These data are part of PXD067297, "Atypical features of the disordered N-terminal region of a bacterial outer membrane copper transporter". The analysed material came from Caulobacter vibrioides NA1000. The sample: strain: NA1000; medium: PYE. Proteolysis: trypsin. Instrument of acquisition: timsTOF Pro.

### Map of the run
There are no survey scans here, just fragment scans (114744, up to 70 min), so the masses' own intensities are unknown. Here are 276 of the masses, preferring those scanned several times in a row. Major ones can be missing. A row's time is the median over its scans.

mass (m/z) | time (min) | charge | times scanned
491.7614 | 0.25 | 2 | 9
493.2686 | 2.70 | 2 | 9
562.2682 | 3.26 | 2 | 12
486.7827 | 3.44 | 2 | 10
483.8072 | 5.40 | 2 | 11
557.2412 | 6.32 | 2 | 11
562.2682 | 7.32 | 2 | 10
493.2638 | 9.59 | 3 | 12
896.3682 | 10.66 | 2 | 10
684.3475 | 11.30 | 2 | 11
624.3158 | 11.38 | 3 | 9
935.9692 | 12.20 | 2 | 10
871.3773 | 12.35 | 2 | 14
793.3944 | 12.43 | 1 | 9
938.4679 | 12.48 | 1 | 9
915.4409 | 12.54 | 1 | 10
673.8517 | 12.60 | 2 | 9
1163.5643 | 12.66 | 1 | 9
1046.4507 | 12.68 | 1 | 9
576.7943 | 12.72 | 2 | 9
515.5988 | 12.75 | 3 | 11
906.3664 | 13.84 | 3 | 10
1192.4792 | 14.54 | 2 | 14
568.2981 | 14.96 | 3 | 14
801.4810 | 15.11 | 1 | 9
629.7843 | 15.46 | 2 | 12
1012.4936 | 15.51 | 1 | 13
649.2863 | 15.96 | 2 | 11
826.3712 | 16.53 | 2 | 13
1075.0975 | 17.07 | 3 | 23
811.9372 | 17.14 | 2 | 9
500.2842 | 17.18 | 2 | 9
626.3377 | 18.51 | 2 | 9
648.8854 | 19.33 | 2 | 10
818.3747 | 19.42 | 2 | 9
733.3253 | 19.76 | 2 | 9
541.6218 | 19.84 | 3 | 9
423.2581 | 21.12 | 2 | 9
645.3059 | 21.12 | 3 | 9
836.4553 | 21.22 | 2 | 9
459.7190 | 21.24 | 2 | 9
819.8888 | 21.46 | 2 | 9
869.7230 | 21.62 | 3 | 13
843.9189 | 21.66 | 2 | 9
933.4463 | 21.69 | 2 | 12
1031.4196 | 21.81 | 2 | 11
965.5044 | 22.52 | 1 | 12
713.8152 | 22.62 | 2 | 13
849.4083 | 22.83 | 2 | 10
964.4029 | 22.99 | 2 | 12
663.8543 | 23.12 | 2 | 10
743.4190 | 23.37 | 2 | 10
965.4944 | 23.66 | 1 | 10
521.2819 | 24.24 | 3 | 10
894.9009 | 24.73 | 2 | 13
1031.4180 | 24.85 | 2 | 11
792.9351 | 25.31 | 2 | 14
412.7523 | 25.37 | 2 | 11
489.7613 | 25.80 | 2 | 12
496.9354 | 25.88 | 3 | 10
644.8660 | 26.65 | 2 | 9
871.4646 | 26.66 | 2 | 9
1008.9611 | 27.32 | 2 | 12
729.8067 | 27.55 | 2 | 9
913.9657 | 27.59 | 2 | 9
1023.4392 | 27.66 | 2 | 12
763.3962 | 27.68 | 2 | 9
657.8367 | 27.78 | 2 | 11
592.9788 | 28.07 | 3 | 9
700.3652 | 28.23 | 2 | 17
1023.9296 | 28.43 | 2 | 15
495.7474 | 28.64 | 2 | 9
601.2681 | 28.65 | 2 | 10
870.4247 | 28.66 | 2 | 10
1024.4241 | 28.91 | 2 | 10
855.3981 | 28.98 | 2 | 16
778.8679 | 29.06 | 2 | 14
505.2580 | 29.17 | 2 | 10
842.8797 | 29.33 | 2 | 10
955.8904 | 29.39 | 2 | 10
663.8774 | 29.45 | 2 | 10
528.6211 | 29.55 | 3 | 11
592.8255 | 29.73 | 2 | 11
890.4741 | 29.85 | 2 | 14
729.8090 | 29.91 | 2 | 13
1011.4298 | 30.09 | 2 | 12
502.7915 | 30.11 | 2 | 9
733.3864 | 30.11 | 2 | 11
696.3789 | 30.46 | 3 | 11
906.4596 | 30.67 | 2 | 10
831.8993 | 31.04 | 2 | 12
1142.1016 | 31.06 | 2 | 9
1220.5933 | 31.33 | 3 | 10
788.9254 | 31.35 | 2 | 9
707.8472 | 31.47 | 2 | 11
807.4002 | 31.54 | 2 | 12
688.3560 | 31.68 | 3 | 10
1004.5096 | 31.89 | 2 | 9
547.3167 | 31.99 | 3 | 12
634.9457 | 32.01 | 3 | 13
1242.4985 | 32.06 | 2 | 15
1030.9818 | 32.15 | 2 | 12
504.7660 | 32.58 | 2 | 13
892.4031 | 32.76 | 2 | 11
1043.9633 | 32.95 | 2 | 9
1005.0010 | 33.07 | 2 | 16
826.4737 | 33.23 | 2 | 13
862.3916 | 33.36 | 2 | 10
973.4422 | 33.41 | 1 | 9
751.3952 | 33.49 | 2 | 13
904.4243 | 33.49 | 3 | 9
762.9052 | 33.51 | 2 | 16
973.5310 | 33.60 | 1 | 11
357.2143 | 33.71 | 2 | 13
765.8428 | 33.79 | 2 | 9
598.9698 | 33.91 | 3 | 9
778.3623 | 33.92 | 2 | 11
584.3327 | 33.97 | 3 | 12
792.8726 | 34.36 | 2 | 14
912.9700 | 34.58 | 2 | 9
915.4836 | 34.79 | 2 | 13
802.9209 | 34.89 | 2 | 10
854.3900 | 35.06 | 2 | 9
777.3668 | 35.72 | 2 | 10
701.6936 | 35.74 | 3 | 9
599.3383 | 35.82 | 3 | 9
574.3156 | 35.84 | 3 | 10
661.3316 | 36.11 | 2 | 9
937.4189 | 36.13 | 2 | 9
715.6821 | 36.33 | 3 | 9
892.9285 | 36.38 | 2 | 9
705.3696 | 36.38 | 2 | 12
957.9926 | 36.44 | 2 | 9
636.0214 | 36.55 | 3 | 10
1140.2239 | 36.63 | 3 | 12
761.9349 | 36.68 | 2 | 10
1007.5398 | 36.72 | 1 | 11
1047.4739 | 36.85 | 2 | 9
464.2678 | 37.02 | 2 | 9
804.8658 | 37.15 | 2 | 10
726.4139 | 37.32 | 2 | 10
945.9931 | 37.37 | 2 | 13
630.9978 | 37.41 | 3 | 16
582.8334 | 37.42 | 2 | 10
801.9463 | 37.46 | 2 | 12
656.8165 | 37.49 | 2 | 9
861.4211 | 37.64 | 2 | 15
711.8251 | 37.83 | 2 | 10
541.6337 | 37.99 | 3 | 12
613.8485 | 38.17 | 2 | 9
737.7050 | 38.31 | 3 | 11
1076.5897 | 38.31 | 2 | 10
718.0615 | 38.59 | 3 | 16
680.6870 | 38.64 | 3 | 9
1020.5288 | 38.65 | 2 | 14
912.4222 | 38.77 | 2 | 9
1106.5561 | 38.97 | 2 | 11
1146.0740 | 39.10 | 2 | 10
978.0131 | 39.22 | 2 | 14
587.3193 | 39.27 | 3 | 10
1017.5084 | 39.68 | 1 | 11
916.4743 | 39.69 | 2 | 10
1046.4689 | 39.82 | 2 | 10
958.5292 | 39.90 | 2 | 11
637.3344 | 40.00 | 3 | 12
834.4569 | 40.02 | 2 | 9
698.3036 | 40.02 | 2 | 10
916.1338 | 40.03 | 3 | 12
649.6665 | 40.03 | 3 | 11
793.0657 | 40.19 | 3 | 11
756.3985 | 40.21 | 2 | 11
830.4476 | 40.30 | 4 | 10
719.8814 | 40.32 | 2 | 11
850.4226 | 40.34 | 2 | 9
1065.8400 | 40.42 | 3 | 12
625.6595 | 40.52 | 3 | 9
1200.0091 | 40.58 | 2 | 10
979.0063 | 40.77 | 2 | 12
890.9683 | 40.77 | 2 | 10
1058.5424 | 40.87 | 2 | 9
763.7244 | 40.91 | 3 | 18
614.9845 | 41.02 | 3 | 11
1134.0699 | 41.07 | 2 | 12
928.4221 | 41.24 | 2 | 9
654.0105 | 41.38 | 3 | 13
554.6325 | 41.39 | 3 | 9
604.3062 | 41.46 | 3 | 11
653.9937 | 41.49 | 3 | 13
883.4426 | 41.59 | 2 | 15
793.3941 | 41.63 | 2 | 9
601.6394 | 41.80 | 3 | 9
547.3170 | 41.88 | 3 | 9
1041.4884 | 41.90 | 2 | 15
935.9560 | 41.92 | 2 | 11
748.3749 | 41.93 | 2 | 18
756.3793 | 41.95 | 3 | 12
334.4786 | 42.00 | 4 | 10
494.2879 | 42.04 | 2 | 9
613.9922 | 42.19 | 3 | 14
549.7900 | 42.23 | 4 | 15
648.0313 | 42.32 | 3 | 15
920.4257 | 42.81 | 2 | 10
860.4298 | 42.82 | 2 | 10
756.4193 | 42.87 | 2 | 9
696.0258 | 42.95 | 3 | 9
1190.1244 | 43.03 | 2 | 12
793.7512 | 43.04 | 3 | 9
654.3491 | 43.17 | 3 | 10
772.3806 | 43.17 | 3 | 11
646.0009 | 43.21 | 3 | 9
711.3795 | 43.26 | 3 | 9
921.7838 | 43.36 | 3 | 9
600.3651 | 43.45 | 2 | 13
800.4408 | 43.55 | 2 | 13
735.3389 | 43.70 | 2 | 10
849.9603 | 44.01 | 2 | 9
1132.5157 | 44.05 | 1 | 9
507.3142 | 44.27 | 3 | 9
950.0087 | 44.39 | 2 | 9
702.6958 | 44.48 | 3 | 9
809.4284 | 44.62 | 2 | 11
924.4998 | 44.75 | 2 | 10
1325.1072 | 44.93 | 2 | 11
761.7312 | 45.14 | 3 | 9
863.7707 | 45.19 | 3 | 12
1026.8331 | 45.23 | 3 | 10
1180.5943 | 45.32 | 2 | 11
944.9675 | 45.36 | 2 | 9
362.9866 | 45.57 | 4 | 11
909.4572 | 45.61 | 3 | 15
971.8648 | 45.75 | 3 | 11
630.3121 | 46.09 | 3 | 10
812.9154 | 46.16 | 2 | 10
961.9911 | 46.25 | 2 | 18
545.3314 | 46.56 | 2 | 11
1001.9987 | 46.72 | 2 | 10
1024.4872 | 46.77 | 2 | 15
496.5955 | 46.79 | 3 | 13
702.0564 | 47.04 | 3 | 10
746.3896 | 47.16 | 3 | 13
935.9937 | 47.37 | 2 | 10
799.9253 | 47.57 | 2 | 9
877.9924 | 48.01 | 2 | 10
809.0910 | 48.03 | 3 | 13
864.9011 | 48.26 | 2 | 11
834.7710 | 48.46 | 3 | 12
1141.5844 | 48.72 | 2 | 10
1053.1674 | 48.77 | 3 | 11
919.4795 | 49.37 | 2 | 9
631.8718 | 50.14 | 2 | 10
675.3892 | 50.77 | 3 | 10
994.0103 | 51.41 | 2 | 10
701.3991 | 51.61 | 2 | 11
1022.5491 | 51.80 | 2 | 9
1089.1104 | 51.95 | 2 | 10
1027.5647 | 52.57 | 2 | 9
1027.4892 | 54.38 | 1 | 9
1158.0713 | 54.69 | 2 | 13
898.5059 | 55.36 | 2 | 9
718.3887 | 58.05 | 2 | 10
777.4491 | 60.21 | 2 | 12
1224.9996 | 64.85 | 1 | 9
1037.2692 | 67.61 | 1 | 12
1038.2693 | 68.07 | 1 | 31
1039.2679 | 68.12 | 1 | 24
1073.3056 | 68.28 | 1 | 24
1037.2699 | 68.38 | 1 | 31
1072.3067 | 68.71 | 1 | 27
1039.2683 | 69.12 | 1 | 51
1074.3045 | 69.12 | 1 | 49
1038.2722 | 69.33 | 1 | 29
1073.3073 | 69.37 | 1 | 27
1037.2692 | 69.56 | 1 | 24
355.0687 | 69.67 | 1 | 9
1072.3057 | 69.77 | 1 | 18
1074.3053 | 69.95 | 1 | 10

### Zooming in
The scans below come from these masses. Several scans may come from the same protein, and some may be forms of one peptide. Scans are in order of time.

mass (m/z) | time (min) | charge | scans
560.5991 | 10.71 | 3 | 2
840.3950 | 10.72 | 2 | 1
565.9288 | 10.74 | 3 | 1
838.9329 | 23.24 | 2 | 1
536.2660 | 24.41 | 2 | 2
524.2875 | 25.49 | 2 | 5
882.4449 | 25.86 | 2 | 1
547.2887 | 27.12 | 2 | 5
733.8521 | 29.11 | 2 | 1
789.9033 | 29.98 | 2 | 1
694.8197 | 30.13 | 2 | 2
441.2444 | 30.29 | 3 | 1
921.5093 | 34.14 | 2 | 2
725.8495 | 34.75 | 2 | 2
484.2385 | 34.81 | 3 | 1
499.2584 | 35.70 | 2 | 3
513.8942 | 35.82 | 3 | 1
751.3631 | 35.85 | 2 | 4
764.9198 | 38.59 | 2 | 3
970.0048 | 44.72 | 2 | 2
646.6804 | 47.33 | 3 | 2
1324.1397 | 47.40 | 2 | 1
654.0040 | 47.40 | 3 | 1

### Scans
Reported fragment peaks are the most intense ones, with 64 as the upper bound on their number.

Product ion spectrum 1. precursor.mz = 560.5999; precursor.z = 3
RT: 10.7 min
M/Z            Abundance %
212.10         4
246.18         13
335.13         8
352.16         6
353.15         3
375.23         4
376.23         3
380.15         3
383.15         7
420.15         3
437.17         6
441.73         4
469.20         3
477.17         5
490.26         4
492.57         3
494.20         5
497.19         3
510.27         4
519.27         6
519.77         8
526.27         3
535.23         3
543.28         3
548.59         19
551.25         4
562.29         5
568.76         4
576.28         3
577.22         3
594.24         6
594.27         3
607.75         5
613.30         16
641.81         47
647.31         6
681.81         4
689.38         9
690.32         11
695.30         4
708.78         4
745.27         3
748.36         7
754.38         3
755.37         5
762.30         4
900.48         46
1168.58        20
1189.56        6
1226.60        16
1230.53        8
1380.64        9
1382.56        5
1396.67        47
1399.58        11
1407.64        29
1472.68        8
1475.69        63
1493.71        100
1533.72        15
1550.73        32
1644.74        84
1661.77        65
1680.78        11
Possible sequences:
#1 EGPNGGMHPNKADEVK 99%
Peak annotations: 212.10 [internal-PN] | 246.18 [y2+] | 375.23 [y3+] | 380.15 [b4-H2O+] | 383.15 [internal-GGMH] | 437.17 [b5-H2O+] | 441.73 [y8-H2O++] | 490.26 [y4+] | 494.20 [b6-H2O+] | 510.27 [y9-H2O++] | 519.27 [y9++] | 543.28 [y5-H2O+] | 551.25 [b11-H2O++] | 576.28 [y10-NH3++] | 594.24 [internal-PNGGMH] | 613.30 [y11++] | 641.81 [y12++] | 689.38 [y6+] | 690.32 [y13-NH3++] | 762.30 [b8-H2O+] | 900.48 [y8+] | 1168.58 [y10+] | 1396.67 [y13+] | 1475.69 [y14-H2O+] | 1493.71 [y14+] | 1533.72 [y15-NH3+] | 1550.73 [y15+]

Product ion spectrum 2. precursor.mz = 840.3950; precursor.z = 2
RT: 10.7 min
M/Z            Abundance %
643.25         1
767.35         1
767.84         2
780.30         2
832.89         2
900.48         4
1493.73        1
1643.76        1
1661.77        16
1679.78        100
Possible sequences:
#1 EGPNGGMHPNKADEVK 90%
Peak annotations: 643.25 [b7+] | 767.35 [b15++] | 780.30 [b8+] | 900.48 [y8+] | 1493.73 [y14+] | 1679.78 [p+]

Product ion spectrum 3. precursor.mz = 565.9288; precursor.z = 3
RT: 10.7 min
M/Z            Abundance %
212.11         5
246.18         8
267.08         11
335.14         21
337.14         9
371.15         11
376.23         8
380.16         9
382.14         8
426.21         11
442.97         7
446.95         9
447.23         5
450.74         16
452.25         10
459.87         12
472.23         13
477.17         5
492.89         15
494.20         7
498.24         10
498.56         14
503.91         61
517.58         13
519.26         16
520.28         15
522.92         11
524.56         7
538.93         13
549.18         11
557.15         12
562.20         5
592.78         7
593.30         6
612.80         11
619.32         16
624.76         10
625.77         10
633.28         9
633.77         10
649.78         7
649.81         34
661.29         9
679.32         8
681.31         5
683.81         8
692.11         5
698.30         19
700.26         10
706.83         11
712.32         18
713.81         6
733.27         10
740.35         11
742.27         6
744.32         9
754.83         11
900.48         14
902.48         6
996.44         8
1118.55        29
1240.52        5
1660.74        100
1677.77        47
Compared with scan 1, this peptide measures about 15.99 Da heavier. The peaks in common include scan 1's y2+ and y8+. Shifted by that mass, divided by the ion's charge: that scan's y12++ to 649.81.
Possible sequences:
#1 EGPNGGM[Oxidation]HPNKADEVK 90%
Peak annotations: 246.18 [y2+] | 380.16 [b4-H2O+] | 450.74 [y8++] | 472.23 [y4-H2O+] | 494.20 [b6-H2O+] | 503.91 [y14+++] | 522.92 [y15+++] | 649.81 [y12++] | 661.29 [b13++] | 706.83 [y13++] | 900.48 [y8+]

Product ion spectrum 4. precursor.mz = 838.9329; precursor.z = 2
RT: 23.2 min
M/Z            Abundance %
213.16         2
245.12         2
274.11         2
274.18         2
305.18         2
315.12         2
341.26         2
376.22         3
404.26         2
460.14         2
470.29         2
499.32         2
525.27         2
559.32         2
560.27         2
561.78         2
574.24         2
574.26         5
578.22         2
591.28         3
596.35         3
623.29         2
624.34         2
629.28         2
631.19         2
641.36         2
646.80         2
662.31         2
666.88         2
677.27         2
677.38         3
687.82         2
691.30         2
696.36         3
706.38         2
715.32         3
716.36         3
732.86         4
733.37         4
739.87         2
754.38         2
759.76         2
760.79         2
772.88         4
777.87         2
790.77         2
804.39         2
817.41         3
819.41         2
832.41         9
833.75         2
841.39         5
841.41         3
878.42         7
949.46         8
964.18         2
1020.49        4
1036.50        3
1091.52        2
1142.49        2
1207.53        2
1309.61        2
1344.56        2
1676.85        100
Possible sequences:
#1 IVGVTGNPGQTNYAASK 70%
#2 something unlisted 30%
Peak annotations: 213.16 [b2+] | 305.18 [y3+] | 376.22 [y4+] | 470.29 [b5+] | 624.34 [b7-NH3+] | 641.36 [b7+] | 732.86 [y15++] | 733.37 [y15++ M+1] | 754.38 [y7+] | 1036.50 [y10+] | 1676.85 [p+]

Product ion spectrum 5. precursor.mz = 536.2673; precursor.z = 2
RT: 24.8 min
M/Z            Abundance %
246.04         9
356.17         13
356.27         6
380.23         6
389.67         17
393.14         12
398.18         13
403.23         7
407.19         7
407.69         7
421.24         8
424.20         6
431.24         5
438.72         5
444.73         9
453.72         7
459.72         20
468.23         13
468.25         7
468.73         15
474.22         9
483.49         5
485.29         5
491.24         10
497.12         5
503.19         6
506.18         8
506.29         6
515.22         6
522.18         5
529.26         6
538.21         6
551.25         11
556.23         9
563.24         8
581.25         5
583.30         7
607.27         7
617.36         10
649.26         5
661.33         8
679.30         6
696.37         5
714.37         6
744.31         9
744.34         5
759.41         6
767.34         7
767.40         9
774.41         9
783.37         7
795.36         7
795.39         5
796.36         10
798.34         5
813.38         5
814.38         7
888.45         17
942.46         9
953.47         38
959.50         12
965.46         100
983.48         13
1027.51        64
Possible sequences:
#1 TLSTIEEVR, carrying an aluminium ion in place of three protons (+23.958 Da) at an undetermined site 35%
#2 something unlisted 65%
Peak annotations: 403.23 [y3+] | 538.21 [y4-H2O+] | 556.23 [y4+] | 798.34 [b7+] | 953.47 [y8-NH3+]

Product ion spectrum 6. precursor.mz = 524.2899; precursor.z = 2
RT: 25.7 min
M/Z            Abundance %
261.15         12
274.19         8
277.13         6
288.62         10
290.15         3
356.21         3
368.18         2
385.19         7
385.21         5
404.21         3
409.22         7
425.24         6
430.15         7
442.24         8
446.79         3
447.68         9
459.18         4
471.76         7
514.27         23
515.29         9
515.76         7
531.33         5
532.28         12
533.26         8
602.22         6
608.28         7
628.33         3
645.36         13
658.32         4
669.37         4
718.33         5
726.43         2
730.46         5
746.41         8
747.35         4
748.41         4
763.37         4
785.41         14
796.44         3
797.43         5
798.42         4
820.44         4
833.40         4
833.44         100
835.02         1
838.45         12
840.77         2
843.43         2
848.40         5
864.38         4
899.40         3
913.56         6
Possible sequences:
#1 TLSTIEEVR 99%
Peak annotations: 274.19 [y2+] | 385.21 [b4-H2O+] | 514.27 [y4-H2O+] | 515.29 [p-H2O++] | 532.28 [y4+] | 628.33 [y5-NH3+] | 645.36 [y5+] | 746.41 [y6+] | 833.44 [y7+]

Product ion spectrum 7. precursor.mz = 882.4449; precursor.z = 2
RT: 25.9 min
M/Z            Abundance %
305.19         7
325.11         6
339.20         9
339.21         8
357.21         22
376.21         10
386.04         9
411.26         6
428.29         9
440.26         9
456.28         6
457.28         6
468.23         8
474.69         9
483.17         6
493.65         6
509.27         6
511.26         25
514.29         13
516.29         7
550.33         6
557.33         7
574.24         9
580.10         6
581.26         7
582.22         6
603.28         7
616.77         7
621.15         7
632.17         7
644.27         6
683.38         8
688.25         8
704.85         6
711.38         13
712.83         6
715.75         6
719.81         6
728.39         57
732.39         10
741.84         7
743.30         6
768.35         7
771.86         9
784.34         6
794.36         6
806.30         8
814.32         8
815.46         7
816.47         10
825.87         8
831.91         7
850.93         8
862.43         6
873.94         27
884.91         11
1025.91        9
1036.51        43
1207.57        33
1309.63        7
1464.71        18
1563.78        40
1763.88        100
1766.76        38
Possible sequences:
#1 SIVGVTGNPGQTNYAASK 90%
Peak annotations: 339.20 [b4-H2O+] | 357.21 [b4+] | 376.21 [y4+] | 456.28 [b5+] | 557.33 [b6+] | 728.39 [b8+] | 873.94 [p-NH3++] | 1036.51 [y10+] | 1207.57 [y12+] | 1464.71 [y15+] | 1563.78 [y16+] | 1763.88 [p+]

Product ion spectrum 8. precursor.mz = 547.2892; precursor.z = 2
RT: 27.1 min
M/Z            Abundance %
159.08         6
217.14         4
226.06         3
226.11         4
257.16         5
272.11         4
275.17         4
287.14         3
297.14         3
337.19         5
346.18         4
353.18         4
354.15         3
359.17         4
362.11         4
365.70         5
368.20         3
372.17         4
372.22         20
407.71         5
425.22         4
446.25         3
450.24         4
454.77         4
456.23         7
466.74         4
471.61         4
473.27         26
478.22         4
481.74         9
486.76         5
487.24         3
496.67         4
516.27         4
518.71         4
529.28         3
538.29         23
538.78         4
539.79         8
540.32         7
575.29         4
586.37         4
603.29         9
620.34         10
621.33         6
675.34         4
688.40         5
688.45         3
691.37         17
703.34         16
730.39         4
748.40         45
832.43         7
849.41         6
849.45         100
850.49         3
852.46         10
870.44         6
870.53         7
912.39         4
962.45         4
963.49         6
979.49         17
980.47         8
Possible sequences:
#1 LMTGAFTPQK 99%
Peak annotations: 217.14 [a2+] | 275.17 [y2+] | 337.19 [y6-H2O++] | 346.18 [b3+] | 365.70 [y7-H2O++] | 372.22 [y3+] | 425.22 [y8++] | 456.23 [b5-H2O+] | 473.27 [y4+] | 481.74 [y9-H2O++] | 538.29 [p-H2O++] | 538.78 [p-NH3++] | 603.29 [b6-H2O+] | 620.34 [y5+] | 691.37 [y6+] | 730.39 [y7-H2O+] | 748.40 [y7+] | 832.43 [y8-NH3+] | 849.45 [y8+] | 980.47 [y9+]

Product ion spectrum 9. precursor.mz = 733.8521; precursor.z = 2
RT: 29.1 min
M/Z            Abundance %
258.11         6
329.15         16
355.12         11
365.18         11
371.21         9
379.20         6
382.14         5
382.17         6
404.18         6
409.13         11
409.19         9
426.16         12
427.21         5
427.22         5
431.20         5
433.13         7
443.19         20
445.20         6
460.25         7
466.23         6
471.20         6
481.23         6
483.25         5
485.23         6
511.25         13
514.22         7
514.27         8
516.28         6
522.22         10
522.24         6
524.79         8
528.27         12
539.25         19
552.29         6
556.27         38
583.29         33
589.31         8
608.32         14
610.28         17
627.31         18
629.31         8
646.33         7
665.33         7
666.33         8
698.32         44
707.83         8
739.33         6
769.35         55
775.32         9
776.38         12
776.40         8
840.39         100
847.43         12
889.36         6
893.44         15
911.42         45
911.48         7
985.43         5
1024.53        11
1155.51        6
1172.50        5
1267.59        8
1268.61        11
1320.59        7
Possible sequences:
#1 AQENLAAADAFM[Oxidation]AK 99%
Peak annotations: 258.11 [internal-QE] | 329.15 [b3+] | 365.18 [y3+] | 426.16 [b4-NH3+] | 443.19 [b4+] | 539.25 [b5-NH3+] | 556.27 [b5+] | 583.29 [y5+] | 610.28 [b6-NH3+] | 627.31 [b6+] | 698.32 [y6+] | 769.35 [y7+] | 776.40 [y8-CH4SO+] | 840.39 [y8+] | 847.43 [y9-CH4SO+] | 911.42 [y9+] | 1024.53 [y10+] | 1267.59 [y12+] | 1320.59 [b13+]

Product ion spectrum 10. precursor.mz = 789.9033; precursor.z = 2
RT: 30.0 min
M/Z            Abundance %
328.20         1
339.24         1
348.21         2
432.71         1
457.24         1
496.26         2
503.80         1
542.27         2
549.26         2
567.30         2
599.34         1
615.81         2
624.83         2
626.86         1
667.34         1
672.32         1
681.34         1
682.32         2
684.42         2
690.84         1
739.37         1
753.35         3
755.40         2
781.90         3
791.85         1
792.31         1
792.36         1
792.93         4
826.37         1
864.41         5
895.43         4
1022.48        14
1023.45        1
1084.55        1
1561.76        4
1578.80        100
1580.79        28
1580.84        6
Possible sequences:
#1 KAQENLAAADAFMAK 90%
Peak annotations: 328.20 [b3+] | 457.24 [b4+] | 496.26 [y4+] | 542.27 [b11++] | 567.30 [y5+] | 615.81 [b12++] | 667.34 [b6-NH3+] | 672.32 [b13-H2O++] | 681.34 [b13++] | 682.32 [y6+] | 753.35 [y7+] | 755.40 [b7+] | 895.43 [y9+] | 1578.80 [p+]

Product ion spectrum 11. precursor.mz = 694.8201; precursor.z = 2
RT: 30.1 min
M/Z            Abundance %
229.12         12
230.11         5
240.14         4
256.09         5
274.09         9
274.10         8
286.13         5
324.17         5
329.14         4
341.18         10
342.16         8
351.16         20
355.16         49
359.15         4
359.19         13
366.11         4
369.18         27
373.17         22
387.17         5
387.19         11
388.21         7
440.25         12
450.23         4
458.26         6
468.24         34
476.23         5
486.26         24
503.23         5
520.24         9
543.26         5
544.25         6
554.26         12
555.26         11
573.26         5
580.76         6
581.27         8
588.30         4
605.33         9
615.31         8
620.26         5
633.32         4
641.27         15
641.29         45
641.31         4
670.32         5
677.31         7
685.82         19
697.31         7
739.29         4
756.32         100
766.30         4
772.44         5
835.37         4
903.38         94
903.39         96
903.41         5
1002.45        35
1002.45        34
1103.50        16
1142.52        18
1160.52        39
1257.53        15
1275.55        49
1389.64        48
Possible sequences:
#1 IDGTVFDSSYER 99%
Peak annotations: 229.12 [b2+] | 256.09 [internal-DGT-H2O] | 274.10 [internal-DGT] | 369.18 [b4-H2O+] | 373.17 [internal-DGTV] | 387.19 [b4+] | 458.26 [a5+] | 468.24 [b5-H2O+] | 486.26 [b5+] | 554.26 [y4+] | 580.76 [y10++] | 581.27 [y10++ M+1] | 605.33 [a6+] | 615.31 [b6-H2O+] | 633.32 [b6+] | 641.29 [y5+] | 685.82 [p-H2O++] | 739.29 [y6-NH3+] | 756.32 [y6+] | 903.39 [y7+] | 1002.45 [y8+] | 1103.50 [y9+] | 1142.52 [y10-H2O+] | 1160.52 [y10+] | 1257.53 [y11-H2O+] | 1275.55 [y11+]

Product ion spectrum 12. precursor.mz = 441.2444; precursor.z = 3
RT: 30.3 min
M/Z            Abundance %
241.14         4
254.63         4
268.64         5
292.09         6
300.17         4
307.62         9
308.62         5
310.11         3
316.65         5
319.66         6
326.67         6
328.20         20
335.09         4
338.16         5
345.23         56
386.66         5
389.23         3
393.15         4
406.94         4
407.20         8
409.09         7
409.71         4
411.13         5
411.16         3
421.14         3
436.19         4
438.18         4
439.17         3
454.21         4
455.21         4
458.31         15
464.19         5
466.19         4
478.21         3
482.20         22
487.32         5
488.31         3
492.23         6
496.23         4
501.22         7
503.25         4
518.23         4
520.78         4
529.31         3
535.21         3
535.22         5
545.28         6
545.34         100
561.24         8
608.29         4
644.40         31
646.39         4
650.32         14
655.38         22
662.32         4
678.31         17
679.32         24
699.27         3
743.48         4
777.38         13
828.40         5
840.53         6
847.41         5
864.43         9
Possible sequences:
#1 AGDHTPVVSIGLR 99%
Peak annotations: 310.11 [internal-GDH] | 328.20 [y3-NH3+] | 345.23 [y3+] | 411.16 [internal-GDHT] | 458.31 [y4+] | 464.19 [b5-H2O+] | 482.20 [b5+] | 545.34 [y5+] | 561.24 [b6-H2O+] | 644.40 [y6+] | 650.32 [a7+] | 678.31 [b7+] | 743.48 [y7+] | 777.38 [b8+] | 840.53 [y8+] | 864.43 [b9+]

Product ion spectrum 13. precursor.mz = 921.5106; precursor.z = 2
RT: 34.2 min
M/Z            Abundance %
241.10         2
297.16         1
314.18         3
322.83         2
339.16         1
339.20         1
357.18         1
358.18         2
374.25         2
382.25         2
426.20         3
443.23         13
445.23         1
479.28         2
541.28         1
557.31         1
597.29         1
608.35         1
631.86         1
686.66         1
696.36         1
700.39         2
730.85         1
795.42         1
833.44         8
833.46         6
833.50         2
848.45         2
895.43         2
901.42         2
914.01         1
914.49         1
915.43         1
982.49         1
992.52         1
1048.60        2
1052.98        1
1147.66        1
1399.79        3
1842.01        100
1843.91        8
Possible sequences:
#1 NAKEPGVVTLPQGLQYK 90%
Peak annotations: 297.16 [b3-NH3+] | 314.18 [b3+] | 426.20 [b4-NH3+] | 443.23 [b4+] | 597.29 [b6+] | 608.35 [y5+] | 696.36 [b7+] | 700.39 [y13++] | 795.42 [b8+] | 833.46 [y7+] | 848.45 [b16++] | 992.52 [b10-NH3+] | 1399.79 [y13+] | 1842.01 [p+]

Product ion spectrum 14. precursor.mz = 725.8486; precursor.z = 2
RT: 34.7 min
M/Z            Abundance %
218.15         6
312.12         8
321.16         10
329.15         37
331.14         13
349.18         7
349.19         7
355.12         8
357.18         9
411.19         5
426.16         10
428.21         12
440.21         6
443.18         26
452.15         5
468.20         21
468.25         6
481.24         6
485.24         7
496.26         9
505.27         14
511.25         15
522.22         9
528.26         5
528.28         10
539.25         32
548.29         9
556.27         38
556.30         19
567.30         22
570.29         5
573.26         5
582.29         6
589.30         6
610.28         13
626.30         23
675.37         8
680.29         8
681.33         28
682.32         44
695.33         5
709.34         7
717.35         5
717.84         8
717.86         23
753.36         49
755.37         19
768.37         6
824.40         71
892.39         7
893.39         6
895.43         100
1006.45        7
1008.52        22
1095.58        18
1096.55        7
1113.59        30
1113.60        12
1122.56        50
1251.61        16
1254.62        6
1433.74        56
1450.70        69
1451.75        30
Compared with scan 9, the neutral mass is about 16.01 Da lighter. The peaks in common include that scan's b3+, b4+ and b5+. Shifted by that mass: that scan's y6+ to 682.32, y7+ to 753.36, y8+ to 824.40, y9+ to 895.43, y10+ to 1008.52.
Possible sequences:
#1 AQENLAAADAFMAK 99%
Peak annotations: 218.15 [y2+] | 312.12 [b3-NH3+] | 329.15 [b3+] | 349.19 [y3+] | 357.18 [internal-ENL] | 426.16 [b4-NH3+] | 428.21 [internal-ENLA] | 443.18 [b4+] | 496.26 [y4+] | 528.28 [a5+] | 539.25 [b5-NH3+] | 556.27 [b5+] | 567.30 [y5+] | 610.28 [b6-NH3+] | 626.30 [y12++] | 681.33 [b7-NH3+] | 682.32 [y6+] | 717.35 [p-NH3++] | 753.36 [y7+] | 824.40 [y8+] | 895.43 [y9+] | 1008.52 [y10+] | 1122.56 [y11+] | 1251.61 [y12+] | 1450.70 [p+]

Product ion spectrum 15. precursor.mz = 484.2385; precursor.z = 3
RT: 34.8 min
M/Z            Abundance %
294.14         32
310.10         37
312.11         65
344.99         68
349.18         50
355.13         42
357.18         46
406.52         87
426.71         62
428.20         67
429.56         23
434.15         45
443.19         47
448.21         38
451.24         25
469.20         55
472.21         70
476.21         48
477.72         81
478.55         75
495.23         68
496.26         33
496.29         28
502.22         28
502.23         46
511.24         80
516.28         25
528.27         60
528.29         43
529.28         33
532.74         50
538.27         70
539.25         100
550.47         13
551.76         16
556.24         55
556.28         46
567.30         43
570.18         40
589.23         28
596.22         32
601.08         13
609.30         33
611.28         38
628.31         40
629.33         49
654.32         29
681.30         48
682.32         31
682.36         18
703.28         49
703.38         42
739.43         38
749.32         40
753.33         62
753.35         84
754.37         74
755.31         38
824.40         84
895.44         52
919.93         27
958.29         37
Same neutral mass as scan 14, in a different charge state and at about the same time. Recurring here: that scan's b5+, y3+, y4+, y5+, y6+, y7+, y8+ and y9+.
Possible sequences:
#1 AQENLAAADAFMAK 99%
Peak annotations: 312.11 [b3-NH3+] | 349.18 [y3+] | 443.19 [b4+] | 448.21 [y9++] | 496.26 [y4+] | 539.25 [b5-NH3+] | 556.28 [b5+] | 567.30 [y5+] | 609.30 [b6-H2O+] | 682.32 [y6+] | 753.35 [y7+] | 824.40 [y8+] | 895.44 [y9+]

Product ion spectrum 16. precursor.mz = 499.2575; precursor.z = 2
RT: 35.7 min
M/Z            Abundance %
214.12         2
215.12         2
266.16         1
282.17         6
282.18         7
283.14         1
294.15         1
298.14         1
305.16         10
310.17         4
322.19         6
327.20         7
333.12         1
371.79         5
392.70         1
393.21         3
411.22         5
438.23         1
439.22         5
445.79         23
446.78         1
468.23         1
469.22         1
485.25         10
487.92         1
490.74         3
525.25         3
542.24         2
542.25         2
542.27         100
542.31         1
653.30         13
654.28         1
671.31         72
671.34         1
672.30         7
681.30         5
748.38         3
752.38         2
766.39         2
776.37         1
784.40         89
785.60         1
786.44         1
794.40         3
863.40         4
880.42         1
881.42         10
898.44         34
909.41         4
Possible sequences:
#1 VNLEGYFR 99%
Peak annotations: 214.12 [b2+] | 305.16 [y2-NH3+] | 310.17 [b3-NH3+] | 322.19 [y2+] | 327.20 [b3+] | 392.70 [y6++] | 438.23 [b4-H2O+] | 439.22 [b4-NH3+] | 485.25 [y3+] | 490.74 [p-NH3++] | 525.25 [y4-NH3+] | 542.27 [y4+] | 653.30 [y5-H2O+] | 654.28 [y5-NH3+] | 671.31 [y5+] | 766.39 [y6-H2O+] | 784.40 [y6+] | 880.42 [y7-H2O+] | 881.42 [y7-NH3+] | 898.44 [y7+]

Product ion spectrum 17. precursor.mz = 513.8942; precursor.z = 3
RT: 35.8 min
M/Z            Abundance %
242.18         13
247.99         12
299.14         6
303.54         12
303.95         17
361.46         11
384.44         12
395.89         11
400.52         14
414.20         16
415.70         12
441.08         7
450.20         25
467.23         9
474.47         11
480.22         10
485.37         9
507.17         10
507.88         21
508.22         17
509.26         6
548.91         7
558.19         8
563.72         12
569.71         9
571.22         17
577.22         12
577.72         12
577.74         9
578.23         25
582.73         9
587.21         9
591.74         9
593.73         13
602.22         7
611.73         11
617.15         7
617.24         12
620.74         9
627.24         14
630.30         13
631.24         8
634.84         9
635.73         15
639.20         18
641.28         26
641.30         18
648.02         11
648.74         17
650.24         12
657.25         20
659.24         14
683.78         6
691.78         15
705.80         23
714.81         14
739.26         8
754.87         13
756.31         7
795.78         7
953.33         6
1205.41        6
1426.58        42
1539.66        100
Possible sequences:
#1 LIDGTVFDSSYER with a potassium ion in place of a proton (+37.956 Da) (unlocalised) 40%
#2 something unlisted 60%
Peak annotations: 450.20 [y3-NH3+] | 507.88 [p-H2O+++] | 571.22 [y9++] | 641.28 [y5+] | 648.74 [y11-NH3++] | 657.25 [y11++] | 1426.58 [y12+] | 1539.66 [p+]

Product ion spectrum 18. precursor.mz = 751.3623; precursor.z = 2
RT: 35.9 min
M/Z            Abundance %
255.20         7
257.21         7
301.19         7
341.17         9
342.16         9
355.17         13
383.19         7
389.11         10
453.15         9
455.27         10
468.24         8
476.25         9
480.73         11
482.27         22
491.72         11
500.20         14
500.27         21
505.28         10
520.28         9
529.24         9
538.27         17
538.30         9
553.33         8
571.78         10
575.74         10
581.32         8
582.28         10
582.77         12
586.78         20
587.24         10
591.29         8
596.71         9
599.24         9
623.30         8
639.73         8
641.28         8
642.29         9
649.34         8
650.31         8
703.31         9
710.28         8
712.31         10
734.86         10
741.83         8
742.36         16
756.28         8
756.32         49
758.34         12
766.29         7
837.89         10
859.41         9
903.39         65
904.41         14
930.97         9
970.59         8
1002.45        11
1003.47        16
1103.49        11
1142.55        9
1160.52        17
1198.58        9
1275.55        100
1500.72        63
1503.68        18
Compared with scan 11, this peptide measures about 113.08 Da heavier. The peaks in common include that scan's y5+, y6+, y7+, y8+, y9+, y10+ and y11+. Shifted by that mass: scan 11's b4+ to 500.27 (b5+ here).
Possible sequences:
#1 LIDGTVFDSSYER 99%
Peak annotations: 500.27 [b5+] | 581.32 [b6-H2O+] | 641.28 [y5+] | 742.36 [p-H2O++] | 756.32 [y6+] | 903.39 [y7+] | 1002.45 [y8+] | 1103.49 [y9+] | 1160.52 [y10+] | 1275.55 [y11+]

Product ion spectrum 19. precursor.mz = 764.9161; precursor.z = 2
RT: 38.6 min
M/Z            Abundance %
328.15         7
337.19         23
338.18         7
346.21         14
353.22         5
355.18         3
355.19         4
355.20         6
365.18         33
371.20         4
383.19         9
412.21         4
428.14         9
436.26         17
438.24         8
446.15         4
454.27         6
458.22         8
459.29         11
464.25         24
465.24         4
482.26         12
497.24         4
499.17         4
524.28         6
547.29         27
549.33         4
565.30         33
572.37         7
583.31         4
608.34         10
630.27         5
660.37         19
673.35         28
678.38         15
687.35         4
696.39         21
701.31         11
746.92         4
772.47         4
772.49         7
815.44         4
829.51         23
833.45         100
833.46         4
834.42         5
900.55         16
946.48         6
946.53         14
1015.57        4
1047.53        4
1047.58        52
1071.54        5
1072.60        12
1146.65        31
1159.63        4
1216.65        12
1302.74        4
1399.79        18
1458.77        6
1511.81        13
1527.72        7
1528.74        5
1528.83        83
Against scan 13, this peptide measures about 313.19 Da lighter. Shared peaks include that scan's y5+, y7+ and y13+.
Possible sequences:
#1 EPGVVTLPQGLQYK 90%
Peak annotations: 353.22 [internal-PGVV] | 355.20 [a4+] | 365.18 [b4-H2O+] | 383.19 [b4+] | 438.24 [y3+] | 454.27 [a5+] | 464.25 [b5-H2O+] | 482.26 [b5+] | 524.28 [internal-PQGLQ] | 565.30 [b6-H2O+] | 583.31 [b6+] | 608.34 [y5+] | 678.38 [b7-H2O+] | 687.35 [internal-PQGLQY] | 696.39 [b7+] | 833.45 [y7+] | 946.53 [y8+] | 1047.58 [y9+] | 1146.65 [y10+] | 1302.74 [y12+] | 1399.79 [y13+] | 1528.83 [p+]
Looks chimeric with: ALEGSGDAGSLLLGAAK/2 at m/z 765.41, with 346.21 [y4+] | 458.22 [b5+] | 459.29 [y5+] | 630.27 [b7+] | 701.31 [b8+] | 772.49 [y8+] | 829.51 [y9+] | 900.55 [y10+] | 1015.57 [y11+] | 1071.54 [b12+] | 1072.60 [y12+] | 1159.63 [y13+] | 1216.65 [y14+] | 1458.77 [y16+]

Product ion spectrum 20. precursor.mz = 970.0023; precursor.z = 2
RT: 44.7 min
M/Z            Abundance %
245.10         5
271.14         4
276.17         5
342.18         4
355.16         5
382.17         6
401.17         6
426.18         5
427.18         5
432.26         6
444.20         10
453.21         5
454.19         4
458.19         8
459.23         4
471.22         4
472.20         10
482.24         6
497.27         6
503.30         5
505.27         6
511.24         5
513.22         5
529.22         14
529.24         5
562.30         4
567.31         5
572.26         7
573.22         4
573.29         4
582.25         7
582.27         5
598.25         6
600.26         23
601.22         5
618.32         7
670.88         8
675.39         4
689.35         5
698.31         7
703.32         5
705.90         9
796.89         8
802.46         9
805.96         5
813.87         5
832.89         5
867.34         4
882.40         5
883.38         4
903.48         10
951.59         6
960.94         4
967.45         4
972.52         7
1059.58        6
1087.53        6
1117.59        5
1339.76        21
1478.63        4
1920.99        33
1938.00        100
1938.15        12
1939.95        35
Possible sequences:
#1 AEEAAGAPLDIVIAN[Deamidated]AGVTR 90%
Peak annotations: 276.17 [y2+] | 401.17 [b4+] | 432.26 [y4+] | 454.19 [b5-H2O+] | 472.20 [b5+] | 503.30 [y5+] | 529.22 [b6+] | 572.26 [a7+] | 582.25 [b7-H2O+] | 600.26 [b7+] | 618.32 [y6+] | 689.35 [y7+] | 705.90 [y14++] | 802.46 [y8+] | 1339.76 [y13+]

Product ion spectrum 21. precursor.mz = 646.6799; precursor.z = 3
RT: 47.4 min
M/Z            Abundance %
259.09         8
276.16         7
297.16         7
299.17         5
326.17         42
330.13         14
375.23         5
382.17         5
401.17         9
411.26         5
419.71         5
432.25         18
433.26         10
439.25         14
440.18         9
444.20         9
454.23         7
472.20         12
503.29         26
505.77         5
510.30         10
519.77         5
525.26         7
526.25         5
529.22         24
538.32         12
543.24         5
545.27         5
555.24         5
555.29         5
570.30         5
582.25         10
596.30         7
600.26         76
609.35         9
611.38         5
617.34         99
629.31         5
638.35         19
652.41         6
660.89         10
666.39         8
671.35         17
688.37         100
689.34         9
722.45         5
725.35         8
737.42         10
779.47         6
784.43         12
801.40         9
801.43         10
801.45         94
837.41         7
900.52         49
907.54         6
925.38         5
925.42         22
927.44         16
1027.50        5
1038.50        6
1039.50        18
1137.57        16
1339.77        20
Compared with scan 20, the neutral mass is about 0.97 Da lighter. The peaks in common include scan 20's b4+, b5+, b6+, b7+, y2+, y4+ and y5+. Shifted by that mass: that scan's y6+ to 617.34, y7+ to 688.37.
Possible sequences:
#1 AEEAAGAPLDIVIANAGVTR 99%
Peak annotations: 259.09 [internal-EE] | 276.16 [y2+] | 297.16 [internal-AGAP] | 299.17 [internal-IAN] | 326.17 [internal-PLD] | 330.13 [b3+] | 375.23 [y3+] | 401.17 [b4+] | 432.25 [y4+] | 439.25 [internal-PLDI] | 472.20 [b5+] | 503.29 [y5+] | 529.22 [b6+] | 538.32 [internal-PLDIV] | 582.25 [b7-H2O+] | 600.26 [b7+] | 617.34 [y6+] | 660.89 [y13-H2O++] | 671.35 [y7-NH3+] | 688.37 [y7+] | 784.43 [y8-NH3+] | 801.45 [y8+] | 900.52 [y9+] | 925.42 [b10+] | 1038.50 [b11+] | 1137.57 [b12+]

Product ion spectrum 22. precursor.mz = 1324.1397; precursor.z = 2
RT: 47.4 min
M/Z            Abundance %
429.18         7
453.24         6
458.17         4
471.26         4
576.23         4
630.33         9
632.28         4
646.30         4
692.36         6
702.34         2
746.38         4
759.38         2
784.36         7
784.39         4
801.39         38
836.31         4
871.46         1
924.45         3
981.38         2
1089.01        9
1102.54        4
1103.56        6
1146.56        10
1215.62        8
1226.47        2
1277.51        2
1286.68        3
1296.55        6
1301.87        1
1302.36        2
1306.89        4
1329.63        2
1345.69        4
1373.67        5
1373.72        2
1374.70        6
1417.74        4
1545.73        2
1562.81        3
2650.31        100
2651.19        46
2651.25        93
Possible sequences:
#1 GVTVNC[Carbamidomethyl]VAPGFIASPMTDALNEQQK 90%
Peak annotations: 453.24 [b5-H2O+] | 471.26 [b5+] | 759.38 [y6+] | 784.36 [b8-NH3+] | 801.39 [b8+] | 1089.01 [y20++] | 1102.54 [b11+] | 1215.62 [b12+] | 1286.68 [b13+] | 1345.69 [a14+] | 1373.67 [b14+] | 1545.73 [y14+]

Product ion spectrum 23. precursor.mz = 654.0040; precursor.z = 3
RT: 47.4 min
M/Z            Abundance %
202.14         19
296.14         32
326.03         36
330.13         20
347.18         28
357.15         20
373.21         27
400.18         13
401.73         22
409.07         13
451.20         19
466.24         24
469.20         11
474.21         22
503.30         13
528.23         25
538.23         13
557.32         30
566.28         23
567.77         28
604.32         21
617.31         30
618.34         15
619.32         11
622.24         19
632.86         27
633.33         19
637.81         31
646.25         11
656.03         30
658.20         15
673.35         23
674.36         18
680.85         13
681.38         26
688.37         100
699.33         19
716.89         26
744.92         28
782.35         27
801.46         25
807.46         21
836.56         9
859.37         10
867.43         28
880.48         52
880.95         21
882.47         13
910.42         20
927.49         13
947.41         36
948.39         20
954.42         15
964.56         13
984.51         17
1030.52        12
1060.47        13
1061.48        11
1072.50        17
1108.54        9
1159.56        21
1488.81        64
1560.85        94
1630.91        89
Possible sequences:
#1 AEEAAGAPLDIVIANAGVTR with a sodium ion in place of a proton (+21.982 Da) (unlocalised) 40%
#2 something unlisted 60%
Peak annotations: 330.13 [b3+] | 503.30 [y5+] | 688.37 [y7+] | 744.92 [y15++] | 801.46 [y8+] | 880.48 [y18++] | 947.41 [b10+] | 1159.56 [b12+] | 1488.81 [y15+] | 1630.91 [y17+]

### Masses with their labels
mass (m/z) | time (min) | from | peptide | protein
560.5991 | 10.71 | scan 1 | EGPNGGMHPNKADEVK | Peptidyl-prolyl cis-trans isomerase (A0A0H3CFU0)
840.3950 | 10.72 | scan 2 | EGPNGGMHPNKADEVK | Peptidyl-prolyl cis-trans isomerase (A0A0H3CFU0)
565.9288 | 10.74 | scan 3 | EGPNGGM[Oxidation]HPNKADEVK | Peptidyl-prolyl cis-trans isomerase (A0A0H3CFU0)
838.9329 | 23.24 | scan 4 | IVGVTGNPGQTNYAASK (uncertain) | 3-oxoacyl-[acyl-carrier-protein] reductase (A0A0H3C8Q3), if the peptide is right
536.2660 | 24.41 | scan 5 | TLSTIEEVR with an aluminium ion in place of three protons (+23.958 Da); the site is not settled (only a guess) | coxC, if the peptide is right
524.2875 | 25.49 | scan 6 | TLSTIEEVR | coxC
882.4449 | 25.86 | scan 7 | SIVGVTGNPGQTNYAASK | 3-oxoacyl-[acyl-carrier-protein] reductase (A0A0H3C8Q3)
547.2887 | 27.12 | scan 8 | LMTGAFTPQK | coxC
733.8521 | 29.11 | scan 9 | AQENLAAADAFM[Oxidation]AK | Peptidyl-prolyl cis-trans isomerase (A0A0H3CFU0)
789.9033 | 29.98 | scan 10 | KAQENLAAADAFMAK | Peptidyl-prolyl cis-trans isomerase (A0A0H3CFU0)
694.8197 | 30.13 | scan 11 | IDGTVFDSSYER | Peptidyl-prolyl cis-trans isomerase (A0A0H3CFU0)
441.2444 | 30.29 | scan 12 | AGDHTPVVSIGLR | coxC
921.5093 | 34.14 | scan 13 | NAKEPGVVTLPQGLQYK | Peptidyl-prolyl cis-trans isomerase (A0A0H3CFU0)
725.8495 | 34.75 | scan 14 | AQENLAAADAFMAK | Peptidyl-prolyl cis-trans isomerase (A0A0H3CFU0)
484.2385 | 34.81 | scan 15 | AQENLAAADAFMAK | Peptidyl-prolyl cis-trans isomerase (A0A0H3CFU0)
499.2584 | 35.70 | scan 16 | VNLEGYFR | 3-oxoacyl-[acyl-carrier-protein] reductase (A0A0H3C8Q3)
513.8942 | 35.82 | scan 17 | LIDGTVFDSSYER plus a potassium ion in place of a proton (+37.956 Da), site not determined (only a guess) | Peptidyl-prolyl cis-trans isomerase (A0A0H3CFU0), if the peptide is right
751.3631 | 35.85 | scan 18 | LIDGTVFDSSYER | Peptidyl-prolyl cis-trans isomerase (A0A0H3CFU0)
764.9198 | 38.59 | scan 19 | EPGVVTLPQGLQYK | Peptidyl-prolyl cis-trans isomerase (A0A0H3CFU0)
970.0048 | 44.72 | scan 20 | AEEAAGAPLDIVIAN[Deamidated]AGVTR | 3-oxoacyl-[acyl-carrier-protein] reductase (A0A0H3C8Q3)
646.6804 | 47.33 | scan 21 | AEEAAGAPLDIVIANAGVTR | 3-oxoacyl-[acyl-carrier-protein] reductase (A0A0H3C8Q3)
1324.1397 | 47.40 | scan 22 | GVTVNC[Carbamidomethyl]VAPGFIASPMTDALNEQQK | 3-oxoacyl-[acyl-carrier-protein] reductase (A0A0H3C8Q3)
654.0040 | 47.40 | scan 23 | AEEAAGAPLDIVIANAGVTR, carrying a sodium ion in place of a proton (+21.982 Da) at an undetermined site (only a guess) | 3-oxoacyl-[acyl-carrier-protein] reductase (A0A0H3C8Q3), if the peptide is right

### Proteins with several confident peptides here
- Scans 1, 2, 3, 9, 10, 11, 13, 14, 15, 18 and 19: 7 peptides of Peptidyl-prolyl cis-trans isomerase (CCNA_03751, A0A0H3CFU0). These scans cover residues 30-61, 65-80 and 87-99 of its 170 residues. Scan 17 may belong here too.
- Scans 6, 8 and 12: 3 peptides of cytochrome-c oxidase (coxC, A0A0H3CF49). These scans cover residues 75-87, 119-127 and 247-256 of its 290 residues. Scan 5 may belong here too.
- Scans 7, 16, 20, 21 and 22: 4 peptides of 3-oxoacyl-[acyl-carrier-protein] reductase (CCNA_01747, A0A0H3C8Q3). These scans cover residues 74-93, 111-118, 140-157 and 175-199 of its 246 residues. Scans 4 and 23 may belong here too.